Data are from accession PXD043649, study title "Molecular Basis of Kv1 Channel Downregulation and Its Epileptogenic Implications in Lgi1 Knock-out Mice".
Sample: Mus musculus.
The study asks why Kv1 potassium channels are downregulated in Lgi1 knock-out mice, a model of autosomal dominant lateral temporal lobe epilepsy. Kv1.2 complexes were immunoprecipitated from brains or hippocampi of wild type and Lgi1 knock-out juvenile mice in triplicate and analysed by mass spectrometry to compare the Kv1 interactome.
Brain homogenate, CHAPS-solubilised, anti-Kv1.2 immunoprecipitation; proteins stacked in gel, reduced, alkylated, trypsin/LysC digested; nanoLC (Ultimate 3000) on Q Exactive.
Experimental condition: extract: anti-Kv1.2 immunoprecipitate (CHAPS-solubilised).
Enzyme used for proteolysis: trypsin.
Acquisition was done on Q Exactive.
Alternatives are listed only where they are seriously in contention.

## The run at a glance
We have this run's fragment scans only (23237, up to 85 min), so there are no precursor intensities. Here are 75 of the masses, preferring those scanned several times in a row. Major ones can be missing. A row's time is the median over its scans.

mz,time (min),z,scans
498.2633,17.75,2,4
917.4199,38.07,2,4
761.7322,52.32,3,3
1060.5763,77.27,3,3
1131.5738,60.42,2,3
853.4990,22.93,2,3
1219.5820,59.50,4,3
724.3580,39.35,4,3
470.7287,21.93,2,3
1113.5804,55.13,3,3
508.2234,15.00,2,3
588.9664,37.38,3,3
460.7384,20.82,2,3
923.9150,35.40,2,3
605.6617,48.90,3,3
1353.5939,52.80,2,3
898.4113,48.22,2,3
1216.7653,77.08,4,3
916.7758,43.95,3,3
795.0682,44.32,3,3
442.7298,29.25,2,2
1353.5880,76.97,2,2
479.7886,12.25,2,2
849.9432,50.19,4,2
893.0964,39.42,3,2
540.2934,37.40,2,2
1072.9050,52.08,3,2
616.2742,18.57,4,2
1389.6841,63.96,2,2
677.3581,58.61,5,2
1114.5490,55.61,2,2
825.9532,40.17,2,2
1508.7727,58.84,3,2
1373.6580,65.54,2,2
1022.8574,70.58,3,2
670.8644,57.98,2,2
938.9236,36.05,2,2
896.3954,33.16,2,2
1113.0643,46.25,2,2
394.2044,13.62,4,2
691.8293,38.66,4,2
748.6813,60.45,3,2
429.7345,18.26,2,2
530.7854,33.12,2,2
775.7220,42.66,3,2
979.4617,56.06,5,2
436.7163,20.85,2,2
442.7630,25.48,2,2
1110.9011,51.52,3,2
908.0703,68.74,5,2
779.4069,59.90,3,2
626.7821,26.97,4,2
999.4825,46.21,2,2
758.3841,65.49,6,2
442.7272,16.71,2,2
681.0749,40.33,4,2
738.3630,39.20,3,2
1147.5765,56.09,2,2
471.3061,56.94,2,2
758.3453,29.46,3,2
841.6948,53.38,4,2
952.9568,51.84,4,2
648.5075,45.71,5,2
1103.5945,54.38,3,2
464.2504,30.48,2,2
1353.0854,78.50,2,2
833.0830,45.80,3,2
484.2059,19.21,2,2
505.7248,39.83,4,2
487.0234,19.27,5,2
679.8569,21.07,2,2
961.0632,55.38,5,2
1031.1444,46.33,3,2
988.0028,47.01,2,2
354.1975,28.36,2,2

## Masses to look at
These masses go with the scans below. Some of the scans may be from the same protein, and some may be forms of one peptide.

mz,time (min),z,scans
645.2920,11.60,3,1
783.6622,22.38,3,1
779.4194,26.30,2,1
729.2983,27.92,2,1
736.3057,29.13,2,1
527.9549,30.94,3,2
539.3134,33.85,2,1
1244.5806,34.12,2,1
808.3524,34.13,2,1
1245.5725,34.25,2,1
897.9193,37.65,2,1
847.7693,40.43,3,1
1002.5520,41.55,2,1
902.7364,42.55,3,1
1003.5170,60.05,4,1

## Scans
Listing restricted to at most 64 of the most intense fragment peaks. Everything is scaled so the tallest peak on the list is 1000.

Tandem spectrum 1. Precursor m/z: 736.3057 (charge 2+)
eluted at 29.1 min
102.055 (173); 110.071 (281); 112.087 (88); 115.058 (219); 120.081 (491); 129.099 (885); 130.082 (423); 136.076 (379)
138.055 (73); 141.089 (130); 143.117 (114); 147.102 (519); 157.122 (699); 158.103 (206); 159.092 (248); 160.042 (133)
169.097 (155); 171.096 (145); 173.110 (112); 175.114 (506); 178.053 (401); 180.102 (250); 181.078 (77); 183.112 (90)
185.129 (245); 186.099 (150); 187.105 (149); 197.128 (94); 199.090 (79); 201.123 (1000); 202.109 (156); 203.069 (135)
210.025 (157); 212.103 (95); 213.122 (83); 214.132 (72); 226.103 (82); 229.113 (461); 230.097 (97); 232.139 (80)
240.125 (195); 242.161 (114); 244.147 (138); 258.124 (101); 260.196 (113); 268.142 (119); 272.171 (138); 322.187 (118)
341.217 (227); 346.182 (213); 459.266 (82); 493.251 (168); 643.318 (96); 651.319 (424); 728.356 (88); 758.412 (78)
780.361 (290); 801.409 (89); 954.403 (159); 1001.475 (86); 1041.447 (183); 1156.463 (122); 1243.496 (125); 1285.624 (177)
Possible identities:
* DLSDSC(pam)EGTFGGGR, high, 90%
Explained peaks: 201.123 is a2, 120.081 is F immonium, 651.319 is y7, 780.361 is y8, 346.182 is y4, 1041.447 is y10, 102.055 is E immonium, 493.251 is y5, 954.403 is y9, 1243.496 is y12, 1156.463 is y11, 112.087 is R-NH3 immonium, 232.139 is y2

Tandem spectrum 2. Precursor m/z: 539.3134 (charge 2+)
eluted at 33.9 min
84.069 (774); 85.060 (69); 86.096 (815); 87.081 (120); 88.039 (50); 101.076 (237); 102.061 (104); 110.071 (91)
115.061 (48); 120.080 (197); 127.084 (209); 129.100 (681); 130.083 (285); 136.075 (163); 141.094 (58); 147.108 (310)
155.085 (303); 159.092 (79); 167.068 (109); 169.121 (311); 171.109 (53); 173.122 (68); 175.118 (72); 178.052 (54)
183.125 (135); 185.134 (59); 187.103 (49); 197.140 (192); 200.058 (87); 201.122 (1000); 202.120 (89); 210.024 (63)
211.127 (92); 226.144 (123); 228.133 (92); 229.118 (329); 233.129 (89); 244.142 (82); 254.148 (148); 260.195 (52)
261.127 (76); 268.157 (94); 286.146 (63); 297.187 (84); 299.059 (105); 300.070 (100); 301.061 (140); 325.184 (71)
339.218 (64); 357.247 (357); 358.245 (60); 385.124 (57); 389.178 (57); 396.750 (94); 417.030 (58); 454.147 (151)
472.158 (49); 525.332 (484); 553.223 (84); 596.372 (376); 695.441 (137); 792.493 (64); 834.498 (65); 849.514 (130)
Possible identities:
* DLGPVAPAPIK, high, 90%
Explained peaks: 201.122 is a2, 86.096 is L/I immonium, 129.100 is y1-H2O, 525.332 is y5, 596.372 is y6, 357.247 is y3, 229.118 is b2, 130.083 is y1-NH3, 254.148 is int. GPV, 695.441 is y7, 849.514 is y9, 396.750 is y8 2+, 325.184 is int. GPVA, 792.493 is y8, 260.195 is y2, 88.039 is a1

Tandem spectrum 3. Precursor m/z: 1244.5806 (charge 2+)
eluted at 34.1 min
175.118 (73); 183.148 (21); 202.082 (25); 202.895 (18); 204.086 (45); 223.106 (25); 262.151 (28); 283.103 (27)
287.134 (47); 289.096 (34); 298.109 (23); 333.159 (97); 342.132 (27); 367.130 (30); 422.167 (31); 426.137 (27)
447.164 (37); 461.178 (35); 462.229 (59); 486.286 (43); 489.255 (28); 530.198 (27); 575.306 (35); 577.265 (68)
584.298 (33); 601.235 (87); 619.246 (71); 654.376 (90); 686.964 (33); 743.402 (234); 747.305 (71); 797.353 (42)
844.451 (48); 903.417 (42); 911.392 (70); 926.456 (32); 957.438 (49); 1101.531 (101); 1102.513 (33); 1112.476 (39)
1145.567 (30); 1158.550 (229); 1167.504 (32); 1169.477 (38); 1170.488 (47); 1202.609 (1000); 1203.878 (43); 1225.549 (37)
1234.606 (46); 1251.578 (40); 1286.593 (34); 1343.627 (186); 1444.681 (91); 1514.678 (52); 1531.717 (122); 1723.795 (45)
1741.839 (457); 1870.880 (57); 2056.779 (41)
Possible identities:
* SAQC(cam)TAQPLSTGQGPC(cam)TPALEASR, very high, 99%
Explained peaks: 1741.839 is y17, 743.402 is y7, 1158.550 is y11, 1343.627 is y13, 1531.717 is y15, 1101.531 is y10, 1444.681 is y14, 601.235 is b6-H2O, 175.118 is y1, 747.305 is b7, 619.246 is b6, 462.229 is y4, 1514.678 is y15-NH3, 957.438 is b9, 844.451 is y8, 287.134 is b3, 447.164 is b4, 461.178 is int. AQC(cam)T, 575.306 is y5, 289.096 is int. QC(cam), 1286.593 is y12, 584.298 is int. PLSTGQ, 926.456 is y18-H2O 2+, 262.151 is y2, 530.198 is b5-H2O

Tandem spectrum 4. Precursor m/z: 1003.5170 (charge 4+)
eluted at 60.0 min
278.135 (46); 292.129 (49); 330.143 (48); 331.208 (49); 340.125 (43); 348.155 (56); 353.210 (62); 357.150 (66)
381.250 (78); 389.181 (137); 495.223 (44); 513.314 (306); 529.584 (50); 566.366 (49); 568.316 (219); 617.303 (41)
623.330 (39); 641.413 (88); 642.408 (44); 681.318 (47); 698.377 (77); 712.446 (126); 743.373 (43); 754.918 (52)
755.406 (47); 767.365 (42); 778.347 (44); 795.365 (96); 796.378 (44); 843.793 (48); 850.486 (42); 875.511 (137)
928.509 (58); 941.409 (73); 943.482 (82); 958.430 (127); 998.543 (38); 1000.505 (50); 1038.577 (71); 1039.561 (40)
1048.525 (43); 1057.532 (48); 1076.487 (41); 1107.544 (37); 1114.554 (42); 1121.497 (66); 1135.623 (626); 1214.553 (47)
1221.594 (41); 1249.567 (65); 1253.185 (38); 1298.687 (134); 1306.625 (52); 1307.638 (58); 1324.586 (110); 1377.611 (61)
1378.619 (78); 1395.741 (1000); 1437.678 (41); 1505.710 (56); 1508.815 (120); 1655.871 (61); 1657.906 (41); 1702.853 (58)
Possible identities:
* YPSYGLNYYQQKPVALIN(deam)NQFLPYPYYAKPAAVR, low, 45%
* YPSYGLNYYQQKPVALINN(deam)QFLPYPYYAKPAAVR, very low, 25%
* YPSYGLNYYQQKPVALINNQFLPYPYYAKPAAVR at M+1, very low, 20%
Explained peaks (top candidate): 1395.741 is y12, 1135.623 is y10, 513.314 is y5, 568.316 is y10 2+, 875.511 is y8, 1298.687 is y11, 958.430 is b8, 712.446 is y7, 1508.815 is y13, 795.365 is b7, 641.413 is y6, 943.482 is b16 2+, 1378.619 is b11 13C, 381.250 is int. PVAL, 698.377 is y12 2+, 941.409 is b8-NH3, 1038.577 is y9, 1121.497 is b9, 1249.567 is b10, 1377.611 is b11, 348.155 is b3, 1505.710 is b12, 754.918 is y13 2+, 292.129 is int. YQ, 330.143 is b3-H2O, 1057.532 is b18 2+, 681.318 is b6, 778.347 is b7-NH3, 495.223 is int. PYYA, 1048.525 is b18-H2O 2+, 1114.554 is b19 2+

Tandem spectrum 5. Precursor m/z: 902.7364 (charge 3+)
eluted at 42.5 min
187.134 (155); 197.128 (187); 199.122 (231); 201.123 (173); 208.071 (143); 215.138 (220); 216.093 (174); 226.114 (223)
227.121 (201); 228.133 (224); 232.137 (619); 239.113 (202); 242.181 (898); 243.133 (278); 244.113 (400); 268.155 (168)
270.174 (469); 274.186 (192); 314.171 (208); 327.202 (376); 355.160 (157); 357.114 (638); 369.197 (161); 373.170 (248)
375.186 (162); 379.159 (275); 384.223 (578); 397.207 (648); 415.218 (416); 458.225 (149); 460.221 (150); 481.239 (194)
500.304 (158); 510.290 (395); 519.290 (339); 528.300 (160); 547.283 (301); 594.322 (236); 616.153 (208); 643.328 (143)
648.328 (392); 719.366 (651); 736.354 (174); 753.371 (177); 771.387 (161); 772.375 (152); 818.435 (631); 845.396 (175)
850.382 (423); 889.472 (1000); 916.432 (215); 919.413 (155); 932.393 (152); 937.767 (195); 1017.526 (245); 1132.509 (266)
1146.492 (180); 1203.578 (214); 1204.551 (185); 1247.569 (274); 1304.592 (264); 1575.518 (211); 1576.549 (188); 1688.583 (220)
Possible identities:
* KDEPEEEEDDEDDLKAVATSLDGR at M+1, high, 90%
Explained peaks: 889.472 is y9, 719.366 is y7, 818.435 is y8, 232.137 is y2, 648.328 is y6, 547.283 is y5, 373.170 is b3, 355.160 is b3-H2O

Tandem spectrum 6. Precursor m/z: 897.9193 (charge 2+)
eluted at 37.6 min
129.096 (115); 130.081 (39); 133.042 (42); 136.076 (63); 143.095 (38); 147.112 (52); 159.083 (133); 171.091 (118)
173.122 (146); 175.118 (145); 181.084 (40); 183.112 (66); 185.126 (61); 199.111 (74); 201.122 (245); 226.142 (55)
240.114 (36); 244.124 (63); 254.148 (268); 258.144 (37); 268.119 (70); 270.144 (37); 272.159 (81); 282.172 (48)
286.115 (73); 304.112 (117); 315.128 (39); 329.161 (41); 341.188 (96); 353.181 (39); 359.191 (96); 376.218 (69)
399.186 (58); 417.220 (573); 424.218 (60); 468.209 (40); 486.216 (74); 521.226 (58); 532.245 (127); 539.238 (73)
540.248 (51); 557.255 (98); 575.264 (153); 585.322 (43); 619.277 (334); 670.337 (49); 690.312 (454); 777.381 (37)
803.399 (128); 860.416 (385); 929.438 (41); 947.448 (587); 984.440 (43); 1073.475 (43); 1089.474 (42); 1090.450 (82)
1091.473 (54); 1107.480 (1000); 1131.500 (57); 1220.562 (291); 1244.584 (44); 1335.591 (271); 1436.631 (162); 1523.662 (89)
Possible identities:
* ASLSTDIC(cam)SGLASDGGGAR, very high, 99%
Explained peaks: 1107.480 is y12, 947.448 is y11, 417.220 is y5, 690.312 is y8, 860.416 is y10, 619.277 is y7, 1220.562 is y13, 1335.591 is y14, 254.148 is b3-H2O, 201.122 is int. SL, 1436.631 is y15, 575.264 is b6, 175.118 is y1, 803.399 is y9, 532.245 is y6, 304.112 is int. STD, 557.255 is b6-H2O, 359.191 is b4, 1523.662 is y16, 1090.450 is y12-NH3, 272.159 is b3, 183.112 is int. SL-H2O, 185.126 is int. LA, 670.337 is b7-H2O, 133.042 is C(cam) immonium, 1089.474 is y12-H2O, 929.438 is y11-H2O, 258.144 is int. SGL

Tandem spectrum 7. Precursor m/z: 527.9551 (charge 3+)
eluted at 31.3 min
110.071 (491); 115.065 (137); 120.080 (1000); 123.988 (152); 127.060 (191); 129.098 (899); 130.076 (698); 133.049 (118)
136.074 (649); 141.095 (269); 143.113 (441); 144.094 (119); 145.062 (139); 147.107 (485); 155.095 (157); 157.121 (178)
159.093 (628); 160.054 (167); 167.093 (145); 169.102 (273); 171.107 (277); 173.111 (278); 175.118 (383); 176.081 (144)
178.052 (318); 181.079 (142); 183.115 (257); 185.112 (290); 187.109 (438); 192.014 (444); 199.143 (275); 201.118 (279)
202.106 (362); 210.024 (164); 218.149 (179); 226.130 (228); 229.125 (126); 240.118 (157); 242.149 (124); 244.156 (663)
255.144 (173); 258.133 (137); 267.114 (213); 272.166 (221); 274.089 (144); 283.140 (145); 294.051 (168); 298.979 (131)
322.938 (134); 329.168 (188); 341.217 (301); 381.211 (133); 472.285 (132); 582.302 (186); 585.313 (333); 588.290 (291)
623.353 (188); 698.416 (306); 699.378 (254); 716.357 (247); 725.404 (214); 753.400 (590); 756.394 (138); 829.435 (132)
Possible identities:
* ERIWPALQSQEPK, high, 85%
Explained peaks: 159.093 is W immonium, 753.400 is b6, 187.109 is y3 2+, 585.313 is b4, 588.290 is y5, 716.357 is y6, 725.404 is a6, 829.435 is y7

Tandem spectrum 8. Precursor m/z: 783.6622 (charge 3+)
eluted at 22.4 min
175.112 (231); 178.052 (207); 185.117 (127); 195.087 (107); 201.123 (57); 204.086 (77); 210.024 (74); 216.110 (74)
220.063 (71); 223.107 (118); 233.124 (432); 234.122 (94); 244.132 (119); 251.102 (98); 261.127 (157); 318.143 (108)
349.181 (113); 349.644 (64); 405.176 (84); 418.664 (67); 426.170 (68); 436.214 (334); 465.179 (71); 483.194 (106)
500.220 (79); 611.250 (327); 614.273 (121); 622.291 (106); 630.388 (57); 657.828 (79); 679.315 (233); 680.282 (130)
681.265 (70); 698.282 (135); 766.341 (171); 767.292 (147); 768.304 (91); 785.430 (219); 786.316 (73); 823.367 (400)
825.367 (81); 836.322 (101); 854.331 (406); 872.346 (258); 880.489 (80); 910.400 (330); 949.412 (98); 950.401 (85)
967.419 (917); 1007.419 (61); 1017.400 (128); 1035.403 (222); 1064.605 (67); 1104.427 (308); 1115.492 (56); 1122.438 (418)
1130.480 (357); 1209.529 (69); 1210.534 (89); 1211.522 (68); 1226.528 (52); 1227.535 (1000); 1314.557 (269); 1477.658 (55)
Possible identities:
* HGSGSGQSSSYSPYGSGSGWSSSR, very high, 99%
Explained peaks: 1227.535 is y12, 967.419 is y10, 1122.438 is b12, 854.331 is b10-H2O, 823.367 is y8, 1130.480 is y11, 436.214 is y4, 910.400 is y9, 611.250 is b7, 1104.427 is b12-H2O, 1314.557 is y13, 872.346 is b10, 679.315 is y6, 1035.403 is b11, 766.341 is y7, 698.282 is b8, 1017.400 is b11-H2O, 614.273 is y12 2+, 223.107 is int. SY-CO, 349.181 is y3, 318.143 is int. PYG, 195.087 is b2, 483.194 is b6, 622.291 is y5, 251.102 is int. SY, 949.412 is y10-H2O, 1210.534 is y12-H2O 13C, 950.401 is y10-NH3, 405.176 is int. SPYG, 465.179 is b6-H2O, 1209.529 is y12-H2O, 426.170 is b5, 349.644 is b8 2+, 1007.419 is a11

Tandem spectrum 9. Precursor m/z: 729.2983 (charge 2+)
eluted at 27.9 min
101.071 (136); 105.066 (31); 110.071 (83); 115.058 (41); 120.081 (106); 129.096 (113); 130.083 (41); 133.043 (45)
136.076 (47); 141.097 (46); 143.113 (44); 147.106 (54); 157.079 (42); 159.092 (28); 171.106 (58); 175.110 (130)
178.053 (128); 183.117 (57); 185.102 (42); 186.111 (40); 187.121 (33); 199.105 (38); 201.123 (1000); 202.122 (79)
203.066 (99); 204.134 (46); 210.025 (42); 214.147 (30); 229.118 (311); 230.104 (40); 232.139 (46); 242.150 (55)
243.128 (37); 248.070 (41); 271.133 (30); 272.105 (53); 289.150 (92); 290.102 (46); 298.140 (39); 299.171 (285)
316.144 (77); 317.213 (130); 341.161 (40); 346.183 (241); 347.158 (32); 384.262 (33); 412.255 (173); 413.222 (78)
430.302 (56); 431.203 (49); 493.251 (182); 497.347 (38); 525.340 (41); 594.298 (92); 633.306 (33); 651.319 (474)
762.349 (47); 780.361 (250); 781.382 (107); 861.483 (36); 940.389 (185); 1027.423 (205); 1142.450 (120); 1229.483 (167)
Compared with scan 1, the neutral mass is about 14.01 Da lighter. Shared peaks include that scan's y2, y4, y5, y7 and y8. Shifted by that mass: scan 1's y9 to 940.389, y10 to 1027.423, y11 to 1142.450, y12 to 1229.483.
Possible identities:
* DLSDSC(cam)EGTFGGGR, very high, 99%
Explained peaks: 201.123 is a2, 651.319 is y7, 229.118 is b2, 780.361 is y8, 346.183 is y4, 1027.423 is y10, 940.389 is y9, 493.251 is y5, 1229.483 is y12, 1142.450 is y11, 120.081 is F immonium, 203.066 is int. SD, 594.298 is y6, 762.349 is y8-H2O, 232.139 is y2, 133.043 is C(cam) immonium, 248.070 is int. SC(cam), 298.140 is b3-H2O, 633.306 is y7-H2O

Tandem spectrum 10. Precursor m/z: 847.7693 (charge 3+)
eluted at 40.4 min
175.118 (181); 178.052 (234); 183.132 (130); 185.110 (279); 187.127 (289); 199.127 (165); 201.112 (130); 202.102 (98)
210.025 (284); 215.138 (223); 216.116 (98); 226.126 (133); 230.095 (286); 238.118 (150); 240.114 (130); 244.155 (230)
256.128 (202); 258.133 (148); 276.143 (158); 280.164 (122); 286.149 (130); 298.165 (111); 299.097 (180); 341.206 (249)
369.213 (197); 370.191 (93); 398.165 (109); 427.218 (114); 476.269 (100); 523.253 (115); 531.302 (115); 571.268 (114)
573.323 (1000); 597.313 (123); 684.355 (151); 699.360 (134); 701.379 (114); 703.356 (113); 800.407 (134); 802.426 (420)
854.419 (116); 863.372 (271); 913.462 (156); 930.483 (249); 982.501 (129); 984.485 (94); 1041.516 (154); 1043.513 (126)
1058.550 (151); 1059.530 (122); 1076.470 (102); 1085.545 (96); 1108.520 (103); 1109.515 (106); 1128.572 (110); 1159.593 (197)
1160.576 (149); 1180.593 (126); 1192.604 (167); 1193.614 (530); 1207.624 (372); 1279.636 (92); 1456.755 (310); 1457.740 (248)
Possible identities:
* GDLPSALSDKTPSLTQQTQPSLEK, high, 90%
Explained peaks: 573.323 is y5, 802.426 is y7, 1456.755 is y13, 930.483 is y8, 256.128 is int. PSA, 369.213 is int. LPSA, 1159.593 is y10, 913.462 is y8-NH3, 1041.516 is y9-NH3, 1058.550 is y9, 684.355 is y6-NH3, 238.118 is int. PSA-H2O, 523.253 is b6-H2O, 427.218 is int. PSLE, 701.379 is y6, 571.268 is int. PSALSD, 1128.572 is y21 2+, 476.269 is y4, 1085.545 is b11, 984.485 is b10

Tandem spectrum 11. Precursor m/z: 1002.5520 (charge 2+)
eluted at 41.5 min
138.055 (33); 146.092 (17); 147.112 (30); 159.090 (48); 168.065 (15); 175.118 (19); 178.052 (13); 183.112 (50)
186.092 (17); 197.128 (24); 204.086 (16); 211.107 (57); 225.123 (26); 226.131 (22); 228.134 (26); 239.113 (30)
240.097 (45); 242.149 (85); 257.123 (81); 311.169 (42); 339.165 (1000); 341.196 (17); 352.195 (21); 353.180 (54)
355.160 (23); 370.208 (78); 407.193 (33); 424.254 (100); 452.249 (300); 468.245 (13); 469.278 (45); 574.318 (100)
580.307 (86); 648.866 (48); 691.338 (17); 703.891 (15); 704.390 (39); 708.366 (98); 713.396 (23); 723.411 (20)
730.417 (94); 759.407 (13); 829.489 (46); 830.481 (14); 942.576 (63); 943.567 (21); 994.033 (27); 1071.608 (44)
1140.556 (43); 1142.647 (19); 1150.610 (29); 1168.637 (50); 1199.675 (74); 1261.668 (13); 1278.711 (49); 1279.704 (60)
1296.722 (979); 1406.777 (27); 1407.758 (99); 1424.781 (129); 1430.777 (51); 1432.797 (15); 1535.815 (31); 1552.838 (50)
Possible identities:
* (pyro)-QVQLQQPGAELVRPGSSVK, very high, 99%
Explained peaks: 339.165 is b3, 1296.722 is y13, 452.249 is b4, 1424.781 is y14, 424.254 is a4, 574.318 is y6, 1407.758 is y14-NH3, 708.366 is b6, 730.417 is y7, 580.307 is b5, 242.149 is int. QL, 257.123 is int. QQ, 370.208 is int. QLQ, 1199.675 is y12, 942.576 is y9, 1279.704 is y13-NH3, 211.107 is b2, 1430.777 is b13, 1552.838 is y15, 183.112 is a2, 1278.711 is y13-H2O, 648.866 is y13 2+, 829.489 is y8, 469.278 is int. VQLQ, 1071.608 is y10, 311.169 is a3, 1535.815 is y15-NH3, 147.112 is y1, 994.033 is p-NH3 2+, 1406.777 is y14-H2O, 228.134 is int. VQ, 355.160 is int. PGAE, 713.396 is y7-NH3, 1142.647 is y11, 691.338 is b6-NH3, 703.891 is y14-H2O 2+, 468.245 is int. PGAEL

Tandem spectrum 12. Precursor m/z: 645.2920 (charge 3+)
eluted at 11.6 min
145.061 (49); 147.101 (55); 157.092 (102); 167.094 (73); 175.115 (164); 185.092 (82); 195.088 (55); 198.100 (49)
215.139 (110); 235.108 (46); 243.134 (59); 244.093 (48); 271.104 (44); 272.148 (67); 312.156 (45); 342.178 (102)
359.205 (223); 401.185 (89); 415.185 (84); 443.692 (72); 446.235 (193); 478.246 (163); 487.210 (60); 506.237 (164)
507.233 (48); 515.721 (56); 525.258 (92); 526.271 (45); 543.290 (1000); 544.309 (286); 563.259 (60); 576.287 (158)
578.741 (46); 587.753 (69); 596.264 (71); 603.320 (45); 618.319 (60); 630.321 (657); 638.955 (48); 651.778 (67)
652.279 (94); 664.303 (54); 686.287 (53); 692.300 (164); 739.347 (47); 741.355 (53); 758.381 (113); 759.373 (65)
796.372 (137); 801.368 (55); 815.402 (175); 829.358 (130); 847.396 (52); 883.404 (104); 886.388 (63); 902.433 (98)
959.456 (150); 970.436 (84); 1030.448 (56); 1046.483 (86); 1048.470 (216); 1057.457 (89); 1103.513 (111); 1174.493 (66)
Possible identities: unidentified

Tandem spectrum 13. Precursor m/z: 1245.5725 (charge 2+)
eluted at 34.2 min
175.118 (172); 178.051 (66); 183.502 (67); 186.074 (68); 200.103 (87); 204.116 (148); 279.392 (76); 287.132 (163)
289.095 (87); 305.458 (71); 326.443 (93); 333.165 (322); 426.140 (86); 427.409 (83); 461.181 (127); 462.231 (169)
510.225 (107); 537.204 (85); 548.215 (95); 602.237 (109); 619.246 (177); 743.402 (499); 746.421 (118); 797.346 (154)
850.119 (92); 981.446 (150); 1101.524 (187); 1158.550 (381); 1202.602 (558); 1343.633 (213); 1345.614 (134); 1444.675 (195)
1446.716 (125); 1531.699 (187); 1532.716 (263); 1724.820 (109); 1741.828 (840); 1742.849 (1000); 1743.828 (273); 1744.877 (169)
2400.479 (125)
Possible identities:
* SAQC(cam)TAQPLSTGQGPC(cam)TPALEASR at M+2, moderate, 65%
* SAQC(cam)TAQ(deam)PLSTGQGPC(cam)TPALEASR at M+1, very low, 35%
The 1 Da shift has two readings: isotope or deamidation.
Explained peaks (top candidate): 1741.828 is y17, 743.402 is y7, 1158.550 is y11, 1343.633 is y13, 1444.675 is y14, 1101.524 is y10, 1531.699 is y15, 619.246 is b6, 175.118 is y1, 462.231 is y4, 287.132 is b3, 461.181 is int. AQC(cam)T, 1724.820 is y17-NH3, 548.215 is b5, 289.095 is int. QC(cam), 200.103 is int. AQ

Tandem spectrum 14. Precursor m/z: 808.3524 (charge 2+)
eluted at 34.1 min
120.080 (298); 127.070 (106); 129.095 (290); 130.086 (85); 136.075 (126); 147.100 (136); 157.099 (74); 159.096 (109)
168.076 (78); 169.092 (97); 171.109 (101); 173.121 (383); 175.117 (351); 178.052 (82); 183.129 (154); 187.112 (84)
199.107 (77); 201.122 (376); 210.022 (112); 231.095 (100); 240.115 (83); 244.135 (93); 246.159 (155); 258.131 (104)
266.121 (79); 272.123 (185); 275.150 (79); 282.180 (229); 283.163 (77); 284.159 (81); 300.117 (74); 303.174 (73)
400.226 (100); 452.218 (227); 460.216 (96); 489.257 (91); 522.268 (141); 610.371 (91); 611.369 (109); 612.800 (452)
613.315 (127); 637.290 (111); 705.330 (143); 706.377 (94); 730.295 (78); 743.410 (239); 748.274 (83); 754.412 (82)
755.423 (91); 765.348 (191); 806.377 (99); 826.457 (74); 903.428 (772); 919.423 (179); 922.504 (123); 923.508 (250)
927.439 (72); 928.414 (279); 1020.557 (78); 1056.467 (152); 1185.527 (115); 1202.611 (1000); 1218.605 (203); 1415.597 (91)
Possible identities:
* SLTEEQYQDFEAR, high, 90%
Explained peaks: 201.122 is b2, 175.117 is y1, 120.080 is F immonium, 928.414 is y7, 765.348 is y6, 246.159 is y2, 1056.467 is y8, 522.268 is y4, 136.075 is Y immonium, 1185.527 is y9, 637.290 is y5, 1415.597 is y11, 284.159 is b3-H2O

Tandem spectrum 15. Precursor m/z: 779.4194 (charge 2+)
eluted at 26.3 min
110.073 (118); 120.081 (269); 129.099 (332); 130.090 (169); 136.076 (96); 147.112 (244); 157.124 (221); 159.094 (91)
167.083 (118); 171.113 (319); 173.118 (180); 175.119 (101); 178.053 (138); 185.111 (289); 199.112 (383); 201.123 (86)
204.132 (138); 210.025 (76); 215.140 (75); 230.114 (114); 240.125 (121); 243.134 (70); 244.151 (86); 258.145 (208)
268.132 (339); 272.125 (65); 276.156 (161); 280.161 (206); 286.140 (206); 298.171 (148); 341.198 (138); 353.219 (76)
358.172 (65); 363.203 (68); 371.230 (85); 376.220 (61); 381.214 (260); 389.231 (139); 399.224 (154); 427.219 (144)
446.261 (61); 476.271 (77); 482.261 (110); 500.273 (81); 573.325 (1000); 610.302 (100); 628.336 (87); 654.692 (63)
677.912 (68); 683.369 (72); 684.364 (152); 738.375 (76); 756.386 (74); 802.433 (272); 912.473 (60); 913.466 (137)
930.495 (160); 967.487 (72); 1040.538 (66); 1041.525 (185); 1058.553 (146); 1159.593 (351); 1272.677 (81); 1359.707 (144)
Against scan 10, this peptide measures about 983.46 Da lighter. Shared peaks include that scan's y4, y5, y7, y8, y9 and y10.
Possible identities:
* TPSLTQQTQPSLEK, high, 90%
Explained peaks: 573.325 is y5, 1159.593 is y10, 268.132 is b3-H2O, 171.113 is a2, 802.433 is y7, 381.214 is b4-H2O, 147.112 is y1, 258.145 is a3, 286.140 is b3, 1041.525 is y9-NH3, 276.156 is y2, 930.495 is y8, 399.224 is b4, 684.364 is y6-NH3, 1058.553 is y9, 1359.707 is y12, 427.219 is int. PSLE, 913.466 is y8-NH3, 230.114 is int. TQ, 482.261 is b5-H2O, 628.336 is b6, 201.123 is int. SL, 371.230 is y3-H2O, 500.273 is b5, 1272.677 is y11, 476.271 is y4, 738.375 is b7-H2O, 215.140 is int. LT, 756.386 is b7, 683.369 is y6-H2O, 967.487 is b9-H2O, 243.134 is int. LE, 1040.538 is y9-H2O, 358.172 is int. TQQ, 912.473 is y8-H2O

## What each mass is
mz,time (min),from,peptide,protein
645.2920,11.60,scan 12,unassigned,-
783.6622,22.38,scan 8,HGSGSGQSSSYSPYGSGSGWSSSR,"HRNR of Homo sapiens, a contaminant"
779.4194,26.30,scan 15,TPSLTQQTQPSLEK,Wnk2
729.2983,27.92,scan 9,DLSDSC(cam)EGTFGGGR,Wnk2
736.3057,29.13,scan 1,DLSDSC(pam)EGTFGGGR,Wnk2
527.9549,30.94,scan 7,ERIWPALQSQEPK,Wnk2
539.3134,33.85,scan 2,DLGPVAPAPIK,Map6
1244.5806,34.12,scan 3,SAQC(cam)TAQPLSTGQGPC(cam)TPALEASR,Wnk2
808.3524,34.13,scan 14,SLTEEQYQDFEAR,Atp9a
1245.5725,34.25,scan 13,SAQC(cam)TAQPLSTGQGPC(cam)TPALEASR at M+2 (uncertain),Wnk2
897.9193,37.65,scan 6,ASLSTDIC(cam)SGLASDGGGAR,Wnk2
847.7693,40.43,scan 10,GDLPSALSDKTPSLTQQTQPSLEK,Wnk2
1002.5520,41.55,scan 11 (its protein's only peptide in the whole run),(pyro)-QVQLQQPGAELVRPGSSVK,Ighv1-61 (rests on one peptide)
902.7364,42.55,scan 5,KDEPEEEEDDEDDLKAVATSLDGR at M+1,Wnk2
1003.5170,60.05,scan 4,YPSYGLNYYQQKPVALIN(deam)NQFLPYPYYAKPAAVR (modification uncertain),"CSN3 of Bos taurus, a contaminant"

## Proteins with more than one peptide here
- Scans 1, 3, 5, 6, 7, 9, 10, 13 and 15: 7 peptides of Serine/threonine-protein kinase WNK2 (Wnk2, Q3UH66). These scans cover residues 170-193, 544-556, 1096-1109, 1387-1410, 1546-1569 and 1950-1968 of its 2149 residues.